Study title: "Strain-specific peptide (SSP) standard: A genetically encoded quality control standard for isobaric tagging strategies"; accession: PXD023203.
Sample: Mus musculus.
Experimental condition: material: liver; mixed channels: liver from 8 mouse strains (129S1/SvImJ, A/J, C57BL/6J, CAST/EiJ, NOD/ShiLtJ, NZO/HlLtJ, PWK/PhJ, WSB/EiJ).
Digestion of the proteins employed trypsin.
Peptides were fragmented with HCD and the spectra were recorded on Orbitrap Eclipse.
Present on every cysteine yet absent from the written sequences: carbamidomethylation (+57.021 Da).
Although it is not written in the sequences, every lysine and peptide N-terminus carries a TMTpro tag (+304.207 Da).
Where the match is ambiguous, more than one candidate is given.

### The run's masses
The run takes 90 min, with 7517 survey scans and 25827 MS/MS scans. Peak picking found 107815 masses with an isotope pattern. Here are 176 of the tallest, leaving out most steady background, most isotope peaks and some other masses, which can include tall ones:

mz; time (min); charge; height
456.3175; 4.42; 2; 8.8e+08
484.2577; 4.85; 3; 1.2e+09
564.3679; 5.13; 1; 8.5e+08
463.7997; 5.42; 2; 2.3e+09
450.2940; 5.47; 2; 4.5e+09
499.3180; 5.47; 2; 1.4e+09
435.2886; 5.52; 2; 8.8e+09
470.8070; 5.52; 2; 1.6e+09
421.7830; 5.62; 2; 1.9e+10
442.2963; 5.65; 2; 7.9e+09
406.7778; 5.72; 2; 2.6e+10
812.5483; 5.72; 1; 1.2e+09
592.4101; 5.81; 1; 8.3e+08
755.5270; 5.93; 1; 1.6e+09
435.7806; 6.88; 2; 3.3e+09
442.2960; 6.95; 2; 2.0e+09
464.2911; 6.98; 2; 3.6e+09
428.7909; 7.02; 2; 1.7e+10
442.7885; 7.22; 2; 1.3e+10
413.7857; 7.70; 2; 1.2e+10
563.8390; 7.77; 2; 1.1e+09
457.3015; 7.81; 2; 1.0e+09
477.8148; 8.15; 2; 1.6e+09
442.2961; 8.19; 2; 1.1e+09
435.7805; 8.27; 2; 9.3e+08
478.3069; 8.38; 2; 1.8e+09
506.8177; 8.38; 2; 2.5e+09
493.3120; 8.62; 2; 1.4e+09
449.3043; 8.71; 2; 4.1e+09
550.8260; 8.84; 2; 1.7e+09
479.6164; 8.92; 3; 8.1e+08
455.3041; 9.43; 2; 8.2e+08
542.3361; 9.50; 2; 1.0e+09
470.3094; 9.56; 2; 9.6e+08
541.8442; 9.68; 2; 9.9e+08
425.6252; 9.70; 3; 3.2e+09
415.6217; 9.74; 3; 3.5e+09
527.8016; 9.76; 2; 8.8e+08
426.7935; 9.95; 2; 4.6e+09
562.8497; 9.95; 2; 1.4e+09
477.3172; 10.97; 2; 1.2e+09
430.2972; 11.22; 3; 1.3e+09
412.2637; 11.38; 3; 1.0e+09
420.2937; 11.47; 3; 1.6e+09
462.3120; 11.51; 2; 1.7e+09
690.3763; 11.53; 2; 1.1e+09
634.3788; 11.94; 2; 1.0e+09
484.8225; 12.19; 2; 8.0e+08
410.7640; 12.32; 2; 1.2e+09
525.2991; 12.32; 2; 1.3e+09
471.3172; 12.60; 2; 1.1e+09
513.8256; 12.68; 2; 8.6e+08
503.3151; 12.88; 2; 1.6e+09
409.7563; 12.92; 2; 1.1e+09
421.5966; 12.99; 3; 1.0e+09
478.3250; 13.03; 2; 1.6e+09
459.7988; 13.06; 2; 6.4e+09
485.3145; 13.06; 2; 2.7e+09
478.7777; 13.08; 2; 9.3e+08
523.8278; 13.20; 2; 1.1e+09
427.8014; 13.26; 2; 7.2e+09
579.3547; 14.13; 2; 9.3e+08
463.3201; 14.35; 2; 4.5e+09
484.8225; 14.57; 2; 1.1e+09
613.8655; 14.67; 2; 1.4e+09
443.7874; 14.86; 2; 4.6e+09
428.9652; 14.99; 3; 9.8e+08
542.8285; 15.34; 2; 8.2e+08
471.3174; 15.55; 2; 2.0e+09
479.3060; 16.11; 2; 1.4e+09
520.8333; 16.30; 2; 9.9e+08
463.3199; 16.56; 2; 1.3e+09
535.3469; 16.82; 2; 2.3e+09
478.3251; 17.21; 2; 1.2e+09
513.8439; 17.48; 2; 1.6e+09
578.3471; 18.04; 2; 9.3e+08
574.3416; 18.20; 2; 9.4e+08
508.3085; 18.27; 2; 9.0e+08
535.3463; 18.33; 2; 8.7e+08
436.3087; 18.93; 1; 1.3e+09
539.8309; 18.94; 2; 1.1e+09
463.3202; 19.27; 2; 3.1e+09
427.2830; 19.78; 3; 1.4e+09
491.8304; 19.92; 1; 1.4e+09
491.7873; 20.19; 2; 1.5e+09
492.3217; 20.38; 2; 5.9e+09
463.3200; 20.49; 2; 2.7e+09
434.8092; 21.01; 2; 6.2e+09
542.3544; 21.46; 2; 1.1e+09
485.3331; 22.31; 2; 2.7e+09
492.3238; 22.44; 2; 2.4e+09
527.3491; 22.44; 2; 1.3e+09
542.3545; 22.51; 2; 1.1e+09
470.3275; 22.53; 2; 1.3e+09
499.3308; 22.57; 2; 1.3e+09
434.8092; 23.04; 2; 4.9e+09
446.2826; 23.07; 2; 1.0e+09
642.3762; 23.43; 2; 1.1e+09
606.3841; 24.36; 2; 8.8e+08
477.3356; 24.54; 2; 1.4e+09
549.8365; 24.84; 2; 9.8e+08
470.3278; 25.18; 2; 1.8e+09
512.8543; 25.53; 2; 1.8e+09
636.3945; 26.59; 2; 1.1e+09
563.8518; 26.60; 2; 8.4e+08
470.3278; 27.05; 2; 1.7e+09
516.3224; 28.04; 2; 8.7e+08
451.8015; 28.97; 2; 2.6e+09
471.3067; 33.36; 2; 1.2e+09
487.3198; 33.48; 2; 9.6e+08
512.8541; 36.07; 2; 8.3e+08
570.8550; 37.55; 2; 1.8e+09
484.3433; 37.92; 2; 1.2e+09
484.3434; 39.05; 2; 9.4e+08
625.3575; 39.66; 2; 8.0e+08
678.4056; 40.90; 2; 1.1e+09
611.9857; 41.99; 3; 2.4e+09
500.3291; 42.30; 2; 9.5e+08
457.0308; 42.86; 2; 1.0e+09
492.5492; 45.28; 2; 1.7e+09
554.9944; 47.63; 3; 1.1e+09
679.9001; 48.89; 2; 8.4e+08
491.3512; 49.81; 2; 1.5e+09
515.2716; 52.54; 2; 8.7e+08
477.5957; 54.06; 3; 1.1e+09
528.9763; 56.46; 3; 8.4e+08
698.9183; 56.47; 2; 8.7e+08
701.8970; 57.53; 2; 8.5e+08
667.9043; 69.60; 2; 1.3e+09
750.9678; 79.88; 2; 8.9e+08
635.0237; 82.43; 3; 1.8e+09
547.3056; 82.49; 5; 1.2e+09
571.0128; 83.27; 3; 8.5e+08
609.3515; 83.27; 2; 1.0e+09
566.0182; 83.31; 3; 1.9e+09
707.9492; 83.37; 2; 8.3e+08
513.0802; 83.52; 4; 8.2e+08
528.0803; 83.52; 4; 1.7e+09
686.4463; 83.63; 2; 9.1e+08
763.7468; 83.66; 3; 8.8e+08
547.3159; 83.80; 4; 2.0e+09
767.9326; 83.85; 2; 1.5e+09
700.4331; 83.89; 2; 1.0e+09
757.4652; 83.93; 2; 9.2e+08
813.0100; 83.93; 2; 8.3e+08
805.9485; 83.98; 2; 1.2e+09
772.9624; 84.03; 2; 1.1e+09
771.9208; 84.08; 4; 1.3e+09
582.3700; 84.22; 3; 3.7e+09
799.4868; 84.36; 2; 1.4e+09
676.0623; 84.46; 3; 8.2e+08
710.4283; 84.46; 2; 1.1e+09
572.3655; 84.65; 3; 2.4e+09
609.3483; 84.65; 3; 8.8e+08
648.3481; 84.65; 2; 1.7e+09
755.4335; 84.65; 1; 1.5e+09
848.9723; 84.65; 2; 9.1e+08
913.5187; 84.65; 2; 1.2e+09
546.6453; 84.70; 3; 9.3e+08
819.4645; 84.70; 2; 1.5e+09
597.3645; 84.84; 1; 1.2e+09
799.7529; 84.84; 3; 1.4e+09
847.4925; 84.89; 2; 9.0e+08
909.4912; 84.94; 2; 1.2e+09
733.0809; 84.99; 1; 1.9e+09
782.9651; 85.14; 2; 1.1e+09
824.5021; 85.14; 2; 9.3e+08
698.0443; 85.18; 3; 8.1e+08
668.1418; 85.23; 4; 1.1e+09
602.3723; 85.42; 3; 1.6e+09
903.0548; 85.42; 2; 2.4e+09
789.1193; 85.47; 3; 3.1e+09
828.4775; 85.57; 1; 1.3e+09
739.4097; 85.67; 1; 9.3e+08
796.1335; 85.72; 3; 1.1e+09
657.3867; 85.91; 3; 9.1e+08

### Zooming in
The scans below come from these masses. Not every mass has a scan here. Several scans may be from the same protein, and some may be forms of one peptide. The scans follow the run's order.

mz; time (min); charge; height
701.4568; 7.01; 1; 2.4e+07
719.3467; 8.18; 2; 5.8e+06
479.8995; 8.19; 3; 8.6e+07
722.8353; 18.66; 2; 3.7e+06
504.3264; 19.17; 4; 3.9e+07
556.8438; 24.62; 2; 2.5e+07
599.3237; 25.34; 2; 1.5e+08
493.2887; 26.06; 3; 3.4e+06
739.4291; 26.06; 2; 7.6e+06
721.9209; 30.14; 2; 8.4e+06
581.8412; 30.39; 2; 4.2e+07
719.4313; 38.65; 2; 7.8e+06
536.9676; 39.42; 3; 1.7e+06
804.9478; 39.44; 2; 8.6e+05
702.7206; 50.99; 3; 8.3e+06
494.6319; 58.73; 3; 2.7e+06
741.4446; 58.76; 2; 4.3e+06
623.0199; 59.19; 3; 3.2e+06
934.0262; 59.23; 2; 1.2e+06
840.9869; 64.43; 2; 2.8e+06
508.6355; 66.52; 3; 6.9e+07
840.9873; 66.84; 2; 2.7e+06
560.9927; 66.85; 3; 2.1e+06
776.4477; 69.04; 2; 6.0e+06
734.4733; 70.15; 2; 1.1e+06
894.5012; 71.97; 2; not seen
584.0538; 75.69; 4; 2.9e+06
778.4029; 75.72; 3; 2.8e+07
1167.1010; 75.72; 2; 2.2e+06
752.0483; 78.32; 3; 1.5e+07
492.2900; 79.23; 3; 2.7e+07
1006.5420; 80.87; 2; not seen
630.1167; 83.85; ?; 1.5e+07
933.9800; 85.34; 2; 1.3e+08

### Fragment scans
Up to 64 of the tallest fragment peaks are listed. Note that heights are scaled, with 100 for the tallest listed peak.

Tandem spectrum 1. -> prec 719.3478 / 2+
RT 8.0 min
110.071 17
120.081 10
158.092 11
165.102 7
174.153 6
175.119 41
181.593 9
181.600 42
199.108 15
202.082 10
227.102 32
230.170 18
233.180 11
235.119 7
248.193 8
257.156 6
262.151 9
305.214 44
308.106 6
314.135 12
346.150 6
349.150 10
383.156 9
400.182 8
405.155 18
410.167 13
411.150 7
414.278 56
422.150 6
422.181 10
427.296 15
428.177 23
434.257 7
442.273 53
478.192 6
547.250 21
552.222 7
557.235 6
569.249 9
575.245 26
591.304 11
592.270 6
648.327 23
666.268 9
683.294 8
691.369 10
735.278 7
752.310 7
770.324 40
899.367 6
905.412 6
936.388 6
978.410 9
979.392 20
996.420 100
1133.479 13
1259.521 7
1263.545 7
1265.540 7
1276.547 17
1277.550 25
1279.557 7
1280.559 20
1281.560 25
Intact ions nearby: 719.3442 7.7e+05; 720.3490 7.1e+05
Matched peaks:
- y1 +R, 175.119
- y2 +S, 262.151
- y3 +C, 422.181
- y4 +F, 569.249
- y5 +N, 683.294
- y6 +S, 770.324
- y7 +E, 899.367
- y8 +P, 996.420
- b1 +H, 442.273
- y1-NH3, 158.092
- y3-NH3, 405.155
- y4-NH3, 552.222
- y5-NH3, 666.268
- y6-H2O, 752.310
- y8-H2O, 978.410
- y8-NH3, 979.392
- a1, 414.278
- PE-CO internal, 199.108
- SN internal, 202.082
- PE internal, 227.102
- FC internal, 308.106
- PES internal, 314.135
- SNF internal, 349.150
- NFC internal, 422.150
- PESN internal, 428.177
- ESNF internal, 478.192
- PESNF internal, 575.245
- PESNFC internal, 735.278
- immonium H, 110.071
- immonium F, 120.081
- intact tag, 305.214
Likeliest peptide: HPESNFCSR
Match confidence: 99%
Source protein: Alcohol dehydrogenase 1 (Adh1, P00329)

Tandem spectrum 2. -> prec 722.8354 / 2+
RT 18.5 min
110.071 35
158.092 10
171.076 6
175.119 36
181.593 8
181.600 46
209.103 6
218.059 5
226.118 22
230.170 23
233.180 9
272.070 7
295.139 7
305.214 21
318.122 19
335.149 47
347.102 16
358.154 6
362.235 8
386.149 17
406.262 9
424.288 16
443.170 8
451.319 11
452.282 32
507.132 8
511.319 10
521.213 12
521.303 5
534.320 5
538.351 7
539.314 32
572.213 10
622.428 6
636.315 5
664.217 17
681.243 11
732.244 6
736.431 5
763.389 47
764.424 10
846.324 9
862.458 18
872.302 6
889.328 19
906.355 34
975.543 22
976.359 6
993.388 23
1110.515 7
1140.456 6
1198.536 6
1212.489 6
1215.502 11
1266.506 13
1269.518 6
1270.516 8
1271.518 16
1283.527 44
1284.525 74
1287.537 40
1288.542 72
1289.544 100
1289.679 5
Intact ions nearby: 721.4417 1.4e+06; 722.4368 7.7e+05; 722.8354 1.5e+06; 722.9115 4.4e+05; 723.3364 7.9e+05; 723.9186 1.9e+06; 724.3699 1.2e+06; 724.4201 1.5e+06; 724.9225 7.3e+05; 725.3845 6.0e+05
Matched peaks:
- y1 +R, 175.119
- y2 +C, 335.149
- y4 +GE, 521.213
- y5 +C, 681.243
- y7 +PQ, 906.355
- y8 +S, 993.388
- b1 +F, 452.282
- b2 +S, 539.314
- b4 +PQ, 764.424
- b7 +CGE, 1110.515
- y1-NH3, 158.092
- y2-NH3, 318.122
- y5-NH3, 664.217
- y7-NH3, 889.328
- y8-NH3, 976.359
- b2-H2O, 521.303
- a1, 424.288
- a2, 511.319
- a4, 736.431
- CGE internal, 347.102
- PQC internal, 386.149
- PQCG internal, 443.170
- CGEC internal, 507.132
- PQCGE internal, 572.213
- PQCGEC internal, 732.244
- intact tag, 305.214
Likeliest peptide: FSPQCGECR
Match confidence: 99%
Source protein: Alcohol dehydrogenase 1 (Adh1, P00329)

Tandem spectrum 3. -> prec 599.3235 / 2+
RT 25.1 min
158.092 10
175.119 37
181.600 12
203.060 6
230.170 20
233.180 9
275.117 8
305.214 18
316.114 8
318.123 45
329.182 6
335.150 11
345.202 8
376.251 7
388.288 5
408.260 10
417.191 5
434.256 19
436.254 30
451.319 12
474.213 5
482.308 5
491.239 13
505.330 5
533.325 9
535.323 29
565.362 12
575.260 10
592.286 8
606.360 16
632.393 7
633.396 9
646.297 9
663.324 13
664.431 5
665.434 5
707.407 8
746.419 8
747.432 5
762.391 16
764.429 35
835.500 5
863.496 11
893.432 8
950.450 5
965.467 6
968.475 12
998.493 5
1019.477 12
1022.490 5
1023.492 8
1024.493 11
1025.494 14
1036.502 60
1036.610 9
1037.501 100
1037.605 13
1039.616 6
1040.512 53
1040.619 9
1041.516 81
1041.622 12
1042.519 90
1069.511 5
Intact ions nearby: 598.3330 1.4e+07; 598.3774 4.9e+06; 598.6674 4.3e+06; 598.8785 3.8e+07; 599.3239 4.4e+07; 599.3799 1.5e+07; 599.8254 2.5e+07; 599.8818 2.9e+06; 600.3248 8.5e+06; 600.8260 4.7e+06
Matched peaks:
- y1 +R, 175.119
- y2 +C, 335.150
- y4 +GV, 491.239
- y5 +T, 592.286
- y6 +A, 663.324
- y7 +V, 762.391
- b1 +M, 436.254
- b2 +V, 535.323
- b3 +A, 606.360
- b4 +T, 707.407
- b5 +G, 764.429
- b6 +V, 863.496
- y1-NH3, 158.092
- y2-NH3, 318.123
- y3-NH3, 417.191
- y4-NH3, 474.213
- y5-NH3, 575.260
- y6-NH3, 646.297
- b5-H2O, 746.419
- a1, 408.260
- a6, 835.500
- VATG internal, 329.182
- intact tag, 305.214
Likeliest peptide: MVATGVCR
Match confidence: 99%
Source protein: Alcohol dehydrogenase 1 (Adh1, P00329)

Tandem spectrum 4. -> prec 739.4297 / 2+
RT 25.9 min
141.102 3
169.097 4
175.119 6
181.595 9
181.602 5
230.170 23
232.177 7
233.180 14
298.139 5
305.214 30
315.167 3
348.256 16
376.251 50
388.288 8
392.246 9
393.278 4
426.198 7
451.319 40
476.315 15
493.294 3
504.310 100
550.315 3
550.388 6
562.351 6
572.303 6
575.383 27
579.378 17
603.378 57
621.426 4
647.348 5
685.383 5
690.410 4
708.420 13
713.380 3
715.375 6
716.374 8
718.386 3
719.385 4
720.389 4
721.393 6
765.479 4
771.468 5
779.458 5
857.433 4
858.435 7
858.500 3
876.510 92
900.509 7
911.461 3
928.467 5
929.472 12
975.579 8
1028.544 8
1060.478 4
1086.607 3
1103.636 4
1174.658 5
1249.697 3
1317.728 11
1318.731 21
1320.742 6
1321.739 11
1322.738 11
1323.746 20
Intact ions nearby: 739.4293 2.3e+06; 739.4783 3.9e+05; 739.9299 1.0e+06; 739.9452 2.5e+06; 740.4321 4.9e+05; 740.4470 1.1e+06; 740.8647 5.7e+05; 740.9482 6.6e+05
Matched peaks:
- y1 +K, 451.319
- y2 +V, 550.388
- y3 +A, 621.426
- y5 +GS, 765.479
- y8 +TGY, 1086.607
- b1 +S, 392.246
- b2 +T, 493.294
- b3 +G, 550.315
- b4 +Y, 713.380
- b6 +GS, 857.433
- b7 +A, 928.467
- a4, 685.383
- intact tag, 305.214
Likeliest peptide: STGYGSAVK
Match confidence: 90%
Source protein: Alcohol dehydrogenase 1 (Adh1, P00329)

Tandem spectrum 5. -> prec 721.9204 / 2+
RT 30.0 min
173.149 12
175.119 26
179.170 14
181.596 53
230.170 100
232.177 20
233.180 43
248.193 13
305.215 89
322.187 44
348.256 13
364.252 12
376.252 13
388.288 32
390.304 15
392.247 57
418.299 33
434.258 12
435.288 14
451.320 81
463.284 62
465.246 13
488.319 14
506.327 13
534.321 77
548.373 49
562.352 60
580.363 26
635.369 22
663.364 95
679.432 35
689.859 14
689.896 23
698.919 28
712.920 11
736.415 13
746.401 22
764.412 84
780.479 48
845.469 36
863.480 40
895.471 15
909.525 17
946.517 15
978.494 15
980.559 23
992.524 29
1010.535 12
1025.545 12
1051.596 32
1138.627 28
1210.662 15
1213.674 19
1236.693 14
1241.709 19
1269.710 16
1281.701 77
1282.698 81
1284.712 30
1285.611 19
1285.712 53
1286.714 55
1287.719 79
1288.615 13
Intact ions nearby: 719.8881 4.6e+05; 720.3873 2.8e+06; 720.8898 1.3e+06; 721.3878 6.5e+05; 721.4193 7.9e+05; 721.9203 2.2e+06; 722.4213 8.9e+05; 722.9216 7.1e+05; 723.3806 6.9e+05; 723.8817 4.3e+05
Matched peaks:
- y1 +K, 451.320
- y2 +T(+27.99), 580.363
- y3 +V, 679.432
- y4 +T, 780.479
- y5 +E, 909.525
- y6 +A, 980.559
- y7 +A, 1051.596
- b1 +S, 392.247
- b2 +A, 463.284
- b3 +A, 534.321
- b4 +E, 663.364
- b5 +T, 764.412
- b6 +V, 863.480
- b7 +T(+27.99), 992.524
- y2-H2O, 562.352
- b5-H2O, 746.401
- b6-H2O, 845.469
- a1, 364.252
- a2, 435.288
- a3, 506.327
- a4, 635.369
- a5, 736.415
- precursor-H2O^2, 712.920
- intact tag, 305.215
Likeliest peptide: SAAETVT(+27.99)K
Match confidence: 90%
Source protein: 10 kDa heat shock protein, mitochondrial (Hspe1, Q64433)

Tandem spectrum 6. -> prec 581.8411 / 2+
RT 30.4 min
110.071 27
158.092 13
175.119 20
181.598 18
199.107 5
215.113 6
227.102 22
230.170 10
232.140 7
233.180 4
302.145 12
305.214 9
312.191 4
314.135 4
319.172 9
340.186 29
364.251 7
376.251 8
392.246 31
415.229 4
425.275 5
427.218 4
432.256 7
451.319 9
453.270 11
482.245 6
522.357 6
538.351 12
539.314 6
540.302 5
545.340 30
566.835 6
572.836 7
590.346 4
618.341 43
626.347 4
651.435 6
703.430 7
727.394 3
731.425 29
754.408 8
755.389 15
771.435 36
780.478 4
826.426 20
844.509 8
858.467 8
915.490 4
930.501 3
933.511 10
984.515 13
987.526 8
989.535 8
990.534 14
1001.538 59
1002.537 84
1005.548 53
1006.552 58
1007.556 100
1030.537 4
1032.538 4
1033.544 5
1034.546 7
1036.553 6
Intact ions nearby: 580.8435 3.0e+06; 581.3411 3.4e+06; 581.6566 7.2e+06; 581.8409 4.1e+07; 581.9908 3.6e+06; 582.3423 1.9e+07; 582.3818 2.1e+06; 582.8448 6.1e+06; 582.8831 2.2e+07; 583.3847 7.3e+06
Matched peaks:
- y1 +R, 175.119
- y2 +G, 232.140
- y3 +S, 319.172
- y4 +I, 432.256
- y5 +I, 545.340
- y7 +PE, 771.435
- b1 +S, 392.246
- b3 +PE, 618.341
- b4 +I, 731.425
- b5 +I, 844.509
- y1-NH3, 158.092
- y2-NH3, 215.113
- y3-NH3, 302.145
- y4-NH3, 415.229
- y7-NH3, 754.408
- a1, 364.251
- a3, 590.346
- a4, 703.430
- precursor-H2O^2, 572.836
- PEI internal, 340.186
- PEII internal, 453.270
- PEIIS internal, 540.302
- intact tag, 305.214
Likeliest peptide: SPEIISGR
Match confidence: 99%
Source protein: Mitochondrial pyruvate carrier 1 (Mpc1, P63030)

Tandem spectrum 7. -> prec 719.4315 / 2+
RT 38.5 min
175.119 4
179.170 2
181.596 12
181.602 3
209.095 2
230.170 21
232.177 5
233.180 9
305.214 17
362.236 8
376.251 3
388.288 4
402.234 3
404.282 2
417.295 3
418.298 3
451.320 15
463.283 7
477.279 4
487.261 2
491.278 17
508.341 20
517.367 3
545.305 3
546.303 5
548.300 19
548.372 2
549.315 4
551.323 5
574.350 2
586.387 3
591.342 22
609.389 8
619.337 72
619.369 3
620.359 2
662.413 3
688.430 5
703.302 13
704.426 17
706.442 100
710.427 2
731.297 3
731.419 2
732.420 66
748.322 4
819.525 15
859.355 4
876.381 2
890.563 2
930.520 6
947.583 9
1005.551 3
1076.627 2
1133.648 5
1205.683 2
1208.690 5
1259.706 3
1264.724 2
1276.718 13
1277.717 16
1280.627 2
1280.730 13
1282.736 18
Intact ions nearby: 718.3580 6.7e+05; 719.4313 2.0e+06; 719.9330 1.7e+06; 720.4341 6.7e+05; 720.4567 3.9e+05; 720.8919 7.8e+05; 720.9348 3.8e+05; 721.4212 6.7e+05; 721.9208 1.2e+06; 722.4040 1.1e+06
Matched peaks:
- y1 +K, 451.320
- y2 +G, 508.341
- y3 +T, 609.389
- y4 +P, 706.442
- y5 +L, 819.525
- y6 +A, 890.563
- y7 +G, 947.583
- y8 +E, 1076.627
- b1 +G, 362.236
- b2 +E, 491.278
- b3 +G, 548.300
- b4 +A, 619.337
- b5 +L, 732.420
- b7 +PT, 930.520
- y4-H2O, 688.430
- a2, 463.283
- a4, 591.342
- a5, 704.426
- precursor-H2O^2, 710.427
- intact tag, 305.214
Likeliest peptide: GEGALPTGK
Match confidence: 99%
Source protein: Protein LYRIC (Mtdh, Q80WJ7)

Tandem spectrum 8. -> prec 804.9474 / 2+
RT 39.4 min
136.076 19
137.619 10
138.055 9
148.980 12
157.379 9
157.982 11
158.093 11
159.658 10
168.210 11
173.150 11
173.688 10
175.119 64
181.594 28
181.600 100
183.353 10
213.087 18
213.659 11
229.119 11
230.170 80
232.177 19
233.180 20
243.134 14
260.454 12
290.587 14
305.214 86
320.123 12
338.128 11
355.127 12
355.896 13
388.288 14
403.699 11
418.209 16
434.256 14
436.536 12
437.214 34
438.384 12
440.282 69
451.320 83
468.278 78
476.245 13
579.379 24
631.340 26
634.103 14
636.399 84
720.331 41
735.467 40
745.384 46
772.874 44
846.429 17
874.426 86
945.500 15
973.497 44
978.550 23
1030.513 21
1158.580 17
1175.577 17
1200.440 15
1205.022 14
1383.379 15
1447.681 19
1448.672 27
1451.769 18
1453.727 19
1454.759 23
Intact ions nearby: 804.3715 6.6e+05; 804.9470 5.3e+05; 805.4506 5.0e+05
Matched peaks:
- y1 +K, 451.320
- y2 +Q, 579.379
- y3 +G, 636.399
- y4 +V, 735.467
- y6 +NE, 978.550
- b1 +Y, 468.278
- b2 +Y, 631.340
- b3 +N, 745.384
- b4 +E, 874.426
- b5 +V, 973.497
- b6 +G, 1030.513
- b7 +Q, 1158.580
- a1, 440.282
- a4, 846.429
- a5, 945.500
- immonium Y, 136.076
- intact tag, 305.214
Likeliest peptide: YYNEVGQK
Match confidence: 99%
Source protein: Ferrochelatase, mitochondrial (Fech, P22315)

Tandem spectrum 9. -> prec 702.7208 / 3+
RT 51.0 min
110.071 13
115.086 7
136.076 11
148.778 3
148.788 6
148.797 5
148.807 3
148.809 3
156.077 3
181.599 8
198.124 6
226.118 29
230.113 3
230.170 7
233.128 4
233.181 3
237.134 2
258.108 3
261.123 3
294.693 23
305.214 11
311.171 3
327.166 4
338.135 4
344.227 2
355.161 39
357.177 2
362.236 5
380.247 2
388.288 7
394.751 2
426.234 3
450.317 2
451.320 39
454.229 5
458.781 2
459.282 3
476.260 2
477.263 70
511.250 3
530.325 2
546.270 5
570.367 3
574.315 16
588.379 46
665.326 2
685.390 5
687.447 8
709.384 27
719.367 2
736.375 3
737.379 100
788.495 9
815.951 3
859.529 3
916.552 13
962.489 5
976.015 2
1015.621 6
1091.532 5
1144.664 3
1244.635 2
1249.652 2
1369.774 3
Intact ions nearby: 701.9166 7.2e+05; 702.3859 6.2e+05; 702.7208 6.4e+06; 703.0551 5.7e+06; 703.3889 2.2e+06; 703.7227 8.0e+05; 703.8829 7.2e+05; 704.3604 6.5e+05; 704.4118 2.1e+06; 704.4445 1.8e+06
Matched peaks:
- y1 +K, 451.320
- y2 +H, 588.379
- y2^2, 294.693
- y3 +V, 687.447
- y3^2, 344.227
- y4 +T, 788.495
- y4^2, 394.751
- y5 +A, 859.529
- y6 +G, 916.552
- y6^2, 458.781
- y7 +V, 1015.621
- y8 +E, 1144.664
- y10 +PQ, 1369.774
- y10^2, 685.390
- b1 +G, 362.236
- b2 +D, 477.263
- b3 +P, 574.315
- b4 +Y, 737.379
- b6 +PQ, 962.489
- b7 +E, 1091.532
- y2-H2O, 570.367
- b4-H2O, 719.367
- a4, 709.384
- PQ-CO internal, 198.124
- PQ internal, 226.118
- GAT internal, 230.113
- PY-CO internal, 233.128
- VH internal, 237.134
- QE internal, 258.108
- PY internal, 261.123
- PQE internal, 355.161
- QEV internal, 357.177
- PQEV internal, 454.229
- PQEVG internal, 511.250
- immonium H, 110.071
- immonium Y, 136.076
- intact tag, 305.214
Likeliest peptide: GDPYPQEVGATVHK
Match confidence: 99%
Source protein: Ferrochelatase, mitochondrial (Fech, P22315)

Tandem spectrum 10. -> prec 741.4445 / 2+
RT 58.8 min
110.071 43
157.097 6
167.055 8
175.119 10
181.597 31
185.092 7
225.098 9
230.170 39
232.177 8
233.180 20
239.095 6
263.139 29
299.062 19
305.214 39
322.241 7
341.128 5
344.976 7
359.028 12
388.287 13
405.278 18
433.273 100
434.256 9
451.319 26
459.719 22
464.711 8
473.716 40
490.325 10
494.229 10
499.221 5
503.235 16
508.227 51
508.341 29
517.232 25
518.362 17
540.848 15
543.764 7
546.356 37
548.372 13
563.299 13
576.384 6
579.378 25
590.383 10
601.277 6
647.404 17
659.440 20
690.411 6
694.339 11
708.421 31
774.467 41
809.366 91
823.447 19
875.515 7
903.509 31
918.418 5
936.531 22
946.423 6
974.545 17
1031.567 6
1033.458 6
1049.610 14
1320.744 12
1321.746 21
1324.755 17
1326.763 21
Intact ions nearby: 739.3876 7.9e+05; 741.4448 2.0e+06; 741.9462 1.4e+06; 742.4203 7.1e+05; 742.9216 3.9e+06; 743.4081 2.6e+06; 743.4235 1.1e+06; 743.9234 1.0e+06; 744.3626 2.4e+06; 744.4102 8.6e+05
Matched peaks:
- y1 +K, 451.319
- y2 +G, 508.341
- y3 +A, 579.378
- y4 +E, 708.421
- y5 +D, 823.447
- y6 +L, 936.531
- y7 +I, 1049.610
- b1 +Q, 433.273
- b2 +I, 546.356
- b3 +L, 659.440
- b4 +D, 774.467
- b5 +E, 903.509
- b6 +A, 974.545
- b7 +G, 1031.567
- y4-H2O, 690.411
- a1, 405.278
- a2, 518.362
- a5, 875.515
- intact tag, 305.214
Likeliest peptide: QILDEAGK
Match confidence: 99%
Source protein: Vinculin (Vcl, Q64727)

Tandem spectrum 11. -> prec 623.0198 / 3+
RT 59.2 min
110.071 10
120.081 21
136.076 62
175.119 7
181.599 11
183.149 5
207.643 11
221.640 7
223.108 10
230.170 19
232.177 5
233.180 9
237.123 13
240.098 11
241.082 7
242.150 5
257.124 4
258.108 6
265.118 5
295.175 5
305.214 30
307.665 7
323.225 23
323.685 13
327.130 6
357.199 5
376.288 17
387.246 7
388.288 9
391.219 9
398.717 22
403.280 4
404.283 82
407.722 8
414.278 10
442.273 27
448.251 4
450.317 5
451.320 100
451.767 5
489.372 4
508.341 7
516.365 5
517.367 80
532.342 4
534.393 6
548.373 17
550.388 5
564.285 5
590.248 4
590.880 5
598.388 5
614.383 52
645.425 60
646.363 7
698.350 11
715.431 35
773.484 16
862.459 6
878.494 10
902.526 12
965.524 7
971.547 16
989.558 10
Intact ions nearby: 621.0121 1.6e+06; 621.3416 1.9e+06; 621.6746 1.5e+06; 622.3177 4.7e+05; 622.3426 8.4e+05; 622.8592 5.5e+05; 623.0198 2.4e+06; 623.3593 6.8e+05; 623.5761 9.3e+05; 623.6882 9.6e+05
Matched peaks:
- y1 +K, 451.320
- y2 +Y, 614.383
- y3 +T, 715.431
- y4 +Y, 878.494
- y5 +S, 965.524
- b1 +V, 404.283
- b2 +I, 517.367
- b3 +Q, 645.425
- b4 +Q, 773.484
- b5 +E, 902.526
- b6 +S, 989.558
- b6-H2O, 971.547
- a1, 376.288
- a2, 489.372
- YT-CO internal, 237.123
- QE-H2O internal, 240.098
- IQ internal, 242.150
- QQ internal, 257.124
- QE internal, 258.108
- YT internal, 265.118
- immonium Y, 136.076
- intact tag, 305.214
Likeliest peptide: VIQQESYTYK
Match confidence: 99%
Source protein: Eukaryotic translation initiation factor 3 subunit E (Eif3e, P60229)

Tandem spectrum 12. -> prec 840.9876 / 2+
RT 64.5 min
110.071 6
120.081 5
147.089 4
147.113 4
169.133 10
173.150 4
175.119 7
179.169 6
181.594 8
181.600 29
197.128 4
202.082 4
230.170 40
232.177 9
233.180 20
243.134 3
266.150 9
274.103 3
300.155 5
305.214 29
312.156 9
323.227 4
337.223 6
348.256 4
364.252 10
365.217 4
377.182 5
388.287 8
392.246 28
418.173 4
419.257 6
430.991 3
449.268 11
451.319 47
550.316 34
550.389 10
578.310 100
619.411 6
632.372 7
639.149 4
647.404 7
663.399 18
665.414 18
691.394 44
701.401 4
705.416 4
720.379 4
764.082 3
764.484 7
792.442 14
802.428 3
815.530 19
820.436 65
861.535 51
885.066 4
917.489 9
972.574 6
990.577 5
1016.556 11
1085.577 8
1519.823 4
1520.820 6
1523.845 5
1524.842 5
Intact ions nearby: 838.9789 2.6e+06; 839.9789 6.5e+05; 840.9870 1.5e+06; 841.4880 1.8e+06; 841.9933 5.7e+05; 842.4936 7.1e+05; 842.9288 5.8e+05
Matched peaks:
- y1 +K, 451.319
- y2 +V, 550.389
- y3 +S(+27.99), 665.414
- y4 +V, 764.484
- y5 +P, 861.535
- y6 +E, 990.577
- b1 +S, 392.246
- b2 +G, 449.268
- b3 +E, 578.310
- b4 +I, 691.394
- b5 +E, 820.436
- b6 +P, 917.489
- b7 +V, 1016.556
- y3-H2O, 647.404
- y6-H2O, 972.574
- b5-H2O, 802.428
- a1, 364.252
- a3, 550.316
- a4, 663.399
- a5, 792.442
- PV-CO internal, 169.133
- PV internal, 197.128
- EI internal, 243.134
- GEI internal, 300.155
- PVS(+27.99) internal, 312.156
- intact tag, 305.214
Likeliest peptide: SGEIEPVS(+27.99)VK
Match confidence: 90%
Source protein: 10 kDa heat shock protein, mitochondrial (Hspe1, Q64433)

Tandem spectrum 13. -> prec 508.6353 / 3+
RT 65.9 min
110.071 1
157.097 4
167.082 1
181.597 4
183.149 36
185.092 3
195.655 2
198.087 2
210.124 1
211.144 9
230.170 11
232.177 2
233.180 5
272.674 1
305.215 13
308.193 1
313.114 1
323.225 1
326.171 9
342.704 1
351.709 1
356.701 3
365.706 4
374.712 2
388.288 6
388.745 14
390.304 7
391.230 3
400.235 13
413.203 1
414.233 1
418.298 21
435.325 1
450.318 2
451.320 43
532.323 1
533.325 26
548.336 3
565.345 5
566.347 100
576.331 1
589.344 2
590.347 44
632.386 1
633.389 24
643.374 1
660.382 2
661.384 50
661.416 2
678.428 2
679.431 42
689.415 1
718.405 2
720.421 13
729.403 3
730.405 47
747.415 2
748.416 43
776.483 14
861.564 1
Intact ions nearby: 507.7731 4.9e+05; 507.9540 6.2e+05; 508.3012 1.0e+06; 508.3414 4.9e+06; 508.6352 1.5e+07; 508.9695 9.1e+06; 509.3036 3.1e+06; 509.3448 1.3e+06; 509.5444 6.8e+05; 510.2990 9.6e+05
Matched peaks:
- y1 +K, 451.320
- y2 +D, 566.347
- y3 +L, 679.431
- y4 +P, 776.483
- y4^2, 388.745
- b1 +I, 418.298
- b2 +D, 533.325
- b3 +G, 590.347
- b4 +A, 661.384
- b5 +S, 748.416
- y2-H2O, 548.336
- y3-H2O, 661.416
- b4-H2O, 643.374
- b5-H2O, 730.405
- a1, 390.304
- a4, 633.389
- a5, 720.421
- SP-CO internal, 157.097
- SP-H2O internal, 167.082
- PL-CO internal, 183.149
- SP internal, 185.092
- PL internal, 211.144
- PLD internal, 326.171
- SPLD internal, 413.203
- intact tag, 305.215
Likeliest peptide: IDGASPLDK
Match confidence: 99%
Source protein: Alcohol dehydrogenase 1 (Adh1, P00329)

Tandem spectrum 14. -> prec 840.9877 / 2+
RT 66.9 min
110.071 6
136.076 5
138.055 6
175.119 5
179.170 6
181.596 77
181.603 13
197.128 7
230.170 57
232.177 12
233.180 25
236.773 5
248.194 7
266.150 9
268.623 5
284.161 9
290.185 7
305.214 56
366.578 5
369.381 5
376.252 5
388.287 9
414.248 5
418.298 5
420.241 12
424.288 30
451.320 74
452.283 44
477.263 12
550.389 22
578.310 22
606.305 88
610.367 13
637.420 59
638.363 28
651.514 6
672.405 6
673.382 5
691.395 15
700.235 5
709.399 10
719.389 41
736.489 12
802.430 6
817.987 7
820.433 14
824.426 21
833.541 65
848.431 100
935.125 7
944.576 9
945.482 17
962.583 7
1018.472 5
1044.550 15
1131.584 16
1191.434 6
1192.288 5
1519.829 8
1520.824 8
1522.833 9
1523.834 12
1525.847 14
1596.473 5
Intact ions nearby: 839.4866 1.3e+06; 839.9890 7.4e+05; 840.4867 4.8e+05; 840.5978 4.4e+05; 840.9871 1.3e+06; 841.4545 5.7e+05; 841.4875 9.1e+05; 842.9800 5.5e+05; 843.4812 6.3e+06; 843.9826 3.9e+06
Matched peaks:
- y1 +K, 451.320
- y2 +V, 550.389
- y3 +S, 637.420
- y4 +V, 736.489
- y5 +P, 833.541
- y6 +E, 962.583
- b1 +S(+27.99), 420.241
- b2 +G, 477.263
- b3 +E, 606.305
- b4 +I, 719.389
- b5 +E, 848.431
- b6 +P, 945.482
- b7 +V, 1044.550
- b8 +S, 1131.584
- y6-H2O, 944.576
- a3, 578.310
- a4, 691.395
- a5, 820.433
- PV internal, 197.128
- PVS-H2O internal, 266.150
- PVS internal, 284.161
- intact tag, 305.214
Likeliest peptide: S(+27.99)GEIEPVSVK
Match confidence: 90%
Source protein: 10 kDa heat shock protein, mitochondrial (Hspe1, Q64433)

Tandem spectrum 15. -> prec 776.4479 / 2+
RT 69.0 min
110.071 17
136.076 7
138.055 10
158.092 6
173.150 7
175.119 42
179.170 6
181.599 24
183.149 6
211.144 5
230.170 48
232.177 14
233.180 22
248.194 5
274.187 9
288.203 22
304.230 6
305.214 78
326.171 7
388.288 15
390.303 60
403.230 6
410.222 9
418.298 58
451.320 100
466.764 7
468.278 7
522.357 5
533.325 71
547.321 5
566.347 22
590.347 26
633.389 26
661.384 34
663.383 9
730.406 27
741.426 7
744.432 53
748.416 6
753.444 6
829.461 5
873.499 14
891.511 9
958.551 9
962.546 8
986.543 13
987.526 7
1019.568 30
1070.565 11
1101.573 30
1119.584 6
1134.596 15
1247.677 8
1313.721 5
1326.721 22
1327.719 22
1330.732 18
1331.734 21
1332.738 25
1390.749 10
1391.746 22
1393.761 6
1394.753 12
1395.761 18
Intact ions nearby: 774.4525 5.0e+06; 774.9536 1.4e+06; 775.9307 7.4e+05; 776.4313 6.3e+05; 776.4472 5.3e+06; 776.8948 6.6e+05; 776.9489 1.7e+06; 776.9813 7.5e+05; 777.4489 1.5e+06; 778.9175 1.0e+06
Matched peaks: none made
Likeliest peptide: unknown

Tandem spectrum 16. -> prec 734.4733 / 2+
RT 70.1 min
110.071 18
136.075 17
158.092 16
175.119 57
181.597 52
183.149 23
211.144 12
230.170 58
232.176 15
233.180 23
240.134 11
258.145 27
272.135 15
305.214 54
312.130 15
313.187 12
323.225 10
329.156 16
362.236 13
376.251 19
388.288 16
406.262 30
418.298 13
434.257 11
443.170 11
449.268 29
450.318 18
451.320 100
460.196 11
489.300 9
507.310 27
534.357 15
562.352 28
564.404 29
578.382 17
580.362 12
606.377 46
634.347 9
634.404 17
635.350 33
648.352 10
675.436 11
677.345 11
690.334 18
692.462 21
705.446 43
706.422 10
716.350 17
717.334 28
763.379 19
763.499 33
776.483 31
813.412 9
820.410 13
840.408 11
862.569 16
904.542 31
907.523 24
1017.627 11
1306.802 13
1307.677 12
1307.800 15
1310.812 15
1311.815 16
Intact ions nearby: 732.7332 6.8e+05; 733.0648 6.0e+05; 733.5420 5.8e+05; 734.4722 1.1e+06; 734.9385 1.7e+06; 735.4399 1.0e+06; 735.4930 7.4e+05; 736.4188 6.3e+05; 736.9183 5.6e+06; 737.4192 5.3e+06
Matched peaks:
- y1 +K, 451.320
- y2 +L, 564.404
- y3 +Q, 692.462
- y4 +A, 763.499
- y5 +V, 862.569
- b1 +T, 406.262
- b2 +T, 507.310
- b3 +V, 606.377
- b4 +V, 705.446
- b5 +A, 776.483
- b6 +Q, 904.542
- b7 +L, 1017.627
- y3-NH3, 675.436
- b2-H2O, 489.300
- a3, 578.382
- AQL internal, 313.187
- intact tag, 305.214
Likeliest peptide: TTVVAQLK
Match confidence: 99%
Source protein: Eukaryotic translation initiation factor 3 subunit E (Eif3e, P60229)

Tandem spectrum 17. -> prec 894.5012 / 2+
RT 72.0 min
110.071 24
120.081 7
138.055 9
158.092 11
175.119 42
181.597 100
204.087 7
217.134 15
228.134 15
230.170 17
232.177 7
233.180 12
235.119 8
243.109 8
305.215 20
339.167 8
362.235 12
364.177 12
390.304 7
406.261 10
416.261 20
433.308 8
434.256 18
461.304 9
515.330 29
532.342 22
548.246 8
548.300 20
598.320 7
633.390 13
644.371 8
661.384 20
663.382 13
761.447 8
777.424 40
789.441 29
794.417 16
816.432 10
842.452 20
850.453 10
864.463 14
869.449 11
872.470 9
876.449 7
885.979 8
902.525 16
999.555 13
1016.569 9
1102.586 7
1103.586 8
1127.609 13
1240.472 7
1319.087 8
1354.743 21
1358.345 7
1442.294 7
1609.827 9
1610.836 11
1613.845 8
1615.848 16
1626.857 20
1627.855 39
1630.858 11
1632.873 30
Matched peaks:
- y1 +R, 175.119
- y4 +GAI, 416.261
- y5 +V, 515.330
- y6 +E, 644.371
- y9 +LNQ, 999.555
- y10 +Q, 1127.609
- y12 +NL, 1354.743
- b1 +E, 434.256
- b2 +N, 548.300
- b3 +L, 661.384
- b4 +Q, 789.441
- b5 +L, 902.525
- b6 +N, 1016.569
- y1-NH3, 158.092
- y8-NH3, 869.449
- a1, 406.261
- a3, 633.390
- a4, 761.447
- precursor-NH3^2, 885.979
- VGA internal, 228.134
- intact tag, 305.215
Likeliest peptide: ENLQLNQEVGAIR
Match confidence: 99%
Source protein: N-acetyltaurine hydrolase (Pter, Q60866)

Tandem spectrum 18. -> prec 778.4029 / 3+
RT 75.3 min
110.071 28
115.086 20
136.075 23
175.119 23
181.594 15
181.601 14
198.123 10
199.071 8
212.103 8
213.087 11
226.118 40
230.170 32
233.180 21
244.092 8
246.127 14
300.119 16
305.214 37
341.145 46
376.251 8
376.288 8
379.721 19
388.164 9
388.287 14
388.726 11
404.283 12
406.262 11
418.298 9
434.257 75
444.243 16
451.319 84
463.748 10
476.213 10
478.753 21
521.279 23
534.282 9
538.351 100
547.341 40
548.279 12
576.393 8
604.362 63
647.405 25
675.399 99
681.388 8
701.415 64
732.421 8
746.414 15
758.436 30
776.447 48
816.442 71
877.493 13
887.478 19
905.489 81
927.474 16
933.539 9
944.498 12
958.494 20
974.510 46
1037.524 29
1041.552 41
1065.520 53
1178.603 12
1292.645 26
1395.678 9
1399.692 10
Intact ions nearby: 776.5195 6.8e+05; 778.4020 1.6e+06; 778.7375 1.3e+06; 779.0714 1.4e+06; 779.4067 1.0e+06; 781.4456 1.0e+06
Matched peaks:
- y1 +K, 451.319
- y2 +S, 538.351
- y3 +Y, 701.415
- y4 +D, 816.442
- y5 +Q, 944.498
- y6 +P, 1041.552
- y6^2, 521.279
- b1 +E, 434.257
- b2 +L, 547.341
- b3 +G, 604.362
- b4 +A, 675.399
- b5 +T, 776.447
- b6 +E, 905.489
- b7 +C, 1065.520
- b8 +I, 1178.603
- b9 +N, 1292.645
- y5-NH3, 927.474
- y5-H2O^2, 463.748
- b5-H2O, 758.436
- b6-H2O, 887.478
- a1, 406.262
- a4, 647.405
- a6, 877.493
- a7, 1037.524
- PQ-CO internal, 198.123
- NP internal, 212.103
- PQ internal, 226.118
- QD internal, 244.092
- PQD internal, 341.145
- CIN internal, 388.164
- immonium Y, 136.075
- intact tag, 305.214
Likeliest peptide: ELGATECINPQDYSK
Match confidence: 99%
Source protein: Alcohol dehydrogenase 1 (Adh1, P00329)

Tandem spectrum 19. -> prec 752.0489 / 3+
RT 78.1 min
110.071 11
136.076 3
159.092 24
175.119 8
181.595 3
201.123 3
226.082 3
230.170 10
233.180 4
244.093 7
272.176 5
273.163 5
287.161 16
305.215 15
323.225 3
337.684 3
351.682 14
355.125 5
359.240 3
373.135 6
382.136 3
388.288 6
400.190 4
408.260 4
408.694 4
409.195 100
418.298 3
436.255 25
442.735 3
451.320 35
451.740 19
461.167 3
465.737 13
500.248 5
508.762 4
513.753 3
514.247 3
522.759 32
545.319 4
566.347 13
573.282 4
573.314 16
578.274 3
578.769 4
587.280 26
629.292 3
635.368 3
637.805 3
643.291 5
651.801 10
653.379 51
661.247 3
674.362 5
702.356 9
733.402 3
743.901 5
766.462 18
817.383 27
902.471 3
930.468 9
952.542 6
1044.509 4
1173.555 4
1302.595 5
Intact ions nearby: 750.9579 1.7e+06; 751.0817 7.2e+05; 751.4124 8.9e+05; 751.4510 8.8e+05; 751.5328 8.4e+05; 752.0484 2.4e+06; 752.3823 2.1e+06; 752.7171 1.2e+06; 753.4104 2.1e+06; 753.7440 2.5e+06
Matched peaks:
- y1 +K, 451.320
- y2 +D, 566.347
- y3 +S, 653.379
- y4 +I, 766.462
- y5 +W, 952.542
- b1 +M, 436.255
- b2 +H, 573.314
- b2^2, 287.161
- b3 +E, 702.356
- b3^2, 351.682
- b4 +D, 817.383
- b4^2, 409.195
- b5 +I, 930.468
- b5^2, 465.737
- b6 +N, 1044.509
- b6^2, 522.759
- b7 +E, 1173.555
- b7^2, 587.280
- b8 +E, 1302.595
- b8^2, 651.801
- y3-H2O, 635.368
- b4-H2O^2, 400.190
- b6-H2O^2, 513.753
- b6-NH3^2, 514.247
- b7-H2O^2, 578.274
- b7-NH3^2, 578.769
- b8-NH3^2, 643.291
- a1, 408.260
- a2, 545.319
- a3, 674.362
- a5, 902.471
- IS internal, 201.123
- NE-H2O internal, 226.082
- NE internal, 244.093
- NEE-H2O internal, 355.125
- NEE internal, 373.135
- HED internal, 382.136
- immonium H, 110.071
- immonium W, 159.092
- intact tag, 305.215
Likeliest peptide: MHEDINEEWISDK
Match confidence: 99%
Source protein: NADH-ubiquinone oxidoreductase 75 kDa subunit, mitochondrial (Ndufs1, Q91VD9)

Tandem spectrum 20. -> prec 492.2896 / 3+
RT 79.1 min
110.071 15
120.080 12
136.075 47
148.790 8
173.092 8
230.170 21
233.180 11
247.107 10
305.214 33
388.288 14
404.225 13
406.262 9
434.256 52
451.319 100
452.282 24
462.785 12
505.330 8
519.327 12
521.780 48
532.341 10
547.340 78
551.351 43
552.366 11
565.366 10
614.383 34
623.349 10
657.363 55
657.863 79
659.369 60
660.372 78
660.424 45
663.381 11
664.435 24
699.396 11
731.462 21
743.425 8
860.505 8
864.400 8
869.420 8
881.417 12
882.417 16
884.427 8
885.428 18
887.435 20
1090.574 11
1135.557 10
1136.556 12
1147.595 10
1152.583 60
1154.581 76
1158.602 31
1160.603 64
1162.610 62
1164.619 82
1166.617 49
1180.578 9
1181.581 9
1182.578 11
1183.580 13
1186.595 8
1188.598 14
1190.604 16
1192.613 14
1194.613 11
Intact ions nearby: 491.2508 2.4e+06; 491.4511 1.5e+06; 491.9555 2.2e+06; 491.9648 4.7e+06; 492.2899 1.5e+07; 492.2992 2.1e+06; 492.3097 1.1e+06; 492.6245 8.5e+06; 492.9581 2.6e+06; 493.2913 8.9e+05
Matched peaks:
- y1 +K, 451.319
- y3 +PE(+21.98), 699.396
- b3 +GGI, 532.341
- b4 +M, 663.381
- intact tag, 305.214
Likeliest peptide: GGIMLPEK and a sodium ion in place of a proton (+21.982 Da), position not fixed by the fragments
Match confidence: 25%
Next best: ELPESYK picked at isotope +1 5%
More than one sequence is compatible with the scan.
Source protein: 10 kDa heat shock protein, mitochondrial (Hspe1, Q64433), if the peptide is right

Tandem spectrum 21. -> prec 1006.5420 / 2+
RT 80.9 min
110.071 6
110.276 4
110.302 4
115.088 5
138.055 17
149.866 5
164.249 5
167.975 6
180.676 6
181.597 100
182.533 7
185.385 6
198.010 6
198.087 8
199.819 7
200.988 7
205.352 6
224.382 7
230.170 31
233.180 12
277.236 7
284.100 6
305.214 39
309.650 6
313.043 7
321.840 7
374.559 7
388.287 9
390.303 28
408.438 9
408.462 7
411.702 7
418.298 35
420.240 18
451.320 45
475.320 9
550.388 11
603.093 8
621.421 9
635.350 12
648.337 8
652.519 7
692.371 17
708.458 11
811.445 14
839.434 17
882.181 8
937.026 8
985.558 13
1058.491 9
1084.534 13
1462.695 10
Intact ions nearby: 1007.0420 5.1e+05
Compared with scan 4, this peptide measures about 534.22 Da heavier. Recurring here: that scan's y1, y2 and y3. Moved by the same mass: scan 4's b3 to 1084.534 (b8 here), b7 to 1462.695 (b12 here).
Matched peaks:
- y1 +K, 451.320
- y2 +V, 550.388
- y3 +A, 621.421
- y4 +S, 708.458
- y7 +GYG, 985.558
- b1 +I, 418.298
- b2 +G, 475.320
- b3 +C, 635.350
- b4 +G, 692.371
- b5 +F, 839.434
- b8 +STG, 1084.534
- b12, 1462.695
- a1, 390.303
- a5, 811.445
- intact tag, 305.214
Likeliest peptide: IGCGFSTGYGSAVK
Match confidence: 99%
Source protein: Alcohol dehydrogenase 1 (Adh1, P00329)

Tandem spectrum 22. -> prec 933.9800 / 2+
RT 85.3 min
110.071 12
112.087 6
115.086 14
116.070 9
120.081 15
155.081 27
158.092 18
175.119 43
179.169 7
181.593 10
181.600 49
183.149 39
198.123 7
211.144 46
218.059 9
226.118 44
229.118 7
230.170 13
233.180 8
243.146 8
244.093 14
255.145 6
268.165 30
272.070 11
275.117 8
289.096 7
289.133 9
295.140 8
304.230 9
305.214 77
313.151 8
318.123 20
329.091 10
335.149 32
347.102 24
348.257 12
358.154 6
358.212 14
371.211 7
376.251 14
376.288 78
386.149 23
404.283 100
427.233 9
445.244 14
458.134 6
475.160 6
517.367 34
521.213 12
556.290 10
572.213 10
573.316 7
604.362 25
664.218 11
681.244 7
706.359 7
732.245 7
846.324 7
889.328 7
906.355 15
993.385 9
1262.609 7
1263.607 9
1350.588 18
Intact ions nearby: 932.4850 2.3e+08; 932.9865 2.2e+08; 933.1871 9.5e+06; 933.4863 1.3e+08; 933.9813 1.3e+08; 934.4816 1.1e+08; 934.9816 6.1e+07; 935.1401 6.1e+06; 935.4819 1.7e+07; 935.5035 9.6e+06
Relative to scan 2, the neutral mass is about 422.29 Da heavier. Recurring here: that scan's y1, y2, y4, y5, y7 and y8.
Matched peaks:
- y1 +R, 175.119
- y2 +C, 335.149
- y4 +GE, 521.213
- y5 +C, 681.244
- y7 +PQ, 906.355
- y8 +S, 993.385
- y11 +PLF, 1350.588
- b1 +V, 404.283
- b2 +I, 517.367
- y1-NH3, 158.092
- y2-NH3, 318.123
- y5-NH3, 664.218
- y7-NH3, 889.328
- a1, 376.288
- SPQ-H2O internal, 295.140
- SPQ internal, 313.151
- CGE-H2O internal, 329.091
- CGE internal, 347.102
- PLF internal, 358.212
- PQC internal, 386.149
- PLFS internal, 445.244
- QCGE internal, 475.160
- PQCGE internal, 572.213
- PQCGEC internal, 732.245
- immonium R-NH3, 112.087
- immonium F, 120.081
- intact tag, 305.214
Likeliest peptide: VIPLFSPQCGECR
Match confidence: 99%
Source protein: Alcohol dehydrogenase 1 (Adh1, P00329)

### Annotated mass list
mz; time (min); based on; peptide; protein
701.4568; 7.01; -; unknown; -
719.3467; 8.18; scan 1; HPESNFCSR; Adh1
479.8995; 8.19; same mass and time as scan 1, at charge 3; HPESNFCSR; Adh1
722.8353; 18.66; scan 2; FSPQCGECR; Adh1
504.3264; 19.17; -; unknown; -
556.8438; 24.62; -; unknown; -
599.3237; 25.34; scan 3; MVATGVCR; Adh1
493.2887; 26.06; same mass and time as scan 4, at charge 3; STGYGSAVK; Adh1
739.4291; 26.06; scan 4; STGYGSAVK; Adh1
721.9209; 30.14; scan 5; SAAETVT(+27.99)K; Hspe1
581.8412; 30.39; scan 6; SPEIISGR; Mpc1
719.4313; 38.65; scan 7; GEGALPTGK; Mtdh
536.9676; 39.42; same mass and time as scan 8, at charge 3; YYNEVGQK; Fech
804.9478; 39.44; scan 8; YYNEVGQK; Fech
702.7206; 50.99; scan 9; GDPYPQEVGATVHK; Fech
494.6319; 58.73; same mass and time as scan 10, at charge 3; QILDEAGK; Vcl
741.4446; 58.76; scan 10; QILDEAGK; Vcl
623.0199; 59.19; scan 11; VIQQESYTYK; Eif3e
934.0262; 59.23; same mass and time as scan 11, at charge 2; VIQQESYTYK; Eif3e
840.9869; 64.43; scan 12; SGEIEPVS(+27.99)VK; Hspe1
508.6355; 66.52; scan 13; IDGASPLDK; Adh1
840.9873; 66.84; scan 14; S(+27.99)GEIEPVSVK; Hspe1
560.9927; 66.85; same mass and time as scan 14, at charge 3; S(+27.99)GEIEPVSVK; Hspe1
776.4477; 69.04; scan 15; unknown; -
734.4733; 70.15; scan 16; TTVVAQLK; Eif3e
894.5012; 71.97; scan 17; ENLQLNQEVGAIR; Pter
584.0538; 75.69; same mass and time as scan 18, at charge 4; ELGATECINPQDYSK; Adh1
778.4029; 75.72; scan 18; ELGATECINPQDYSK; Adh1
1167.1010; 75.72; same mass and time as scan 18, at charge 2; ELGATECINPQDYSK; Adh1
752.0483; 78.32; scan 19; MHEDINEEWISDK; Ndufs1
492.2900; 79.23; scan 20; GGIMLPEK and a sodium ion in place of a proton (+21.982 Da), position not fixed by the fragments (only a guess); Hspe1, if the peptide is right
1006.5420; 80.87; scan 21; IGCGFSTGYGSAVK; Adh1
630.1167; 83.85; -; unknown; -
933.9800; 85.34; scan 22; VIPLFSPQCGECR; Adh1

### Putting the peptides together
- Scans 1, 2, 3, 4, 13, 18, 21 and 22: 8 peptides of Alcohol dehydrogenase 1 (Adh1, P00329). These scans cover residues 41-48, 90-102, 106-114, 161-169, 173-186 and 235-249 of its 375 residues.
- Scans 5, 12 and 14: 2 peptides of 10 kDa heat shock protein, mitochondrial (Hspe1, Q64433). These scans cover residues 21-28 and 57-66 of its 102 residues. Scan 20 may belong here too.
- Scans 8 and 9: 2 peptides of Ferrochelatase, mitochondrial (Fech, P22315). These scans cover residues 208-215 and 272-285 of its 422 residues.
- Scans 11 and 16: 2 peptides of Eukaryotic translation initiation factor 3 subunit E (Eif3e, P60229). These scans cover residues 75-82 and 280-289 of its 445 residues.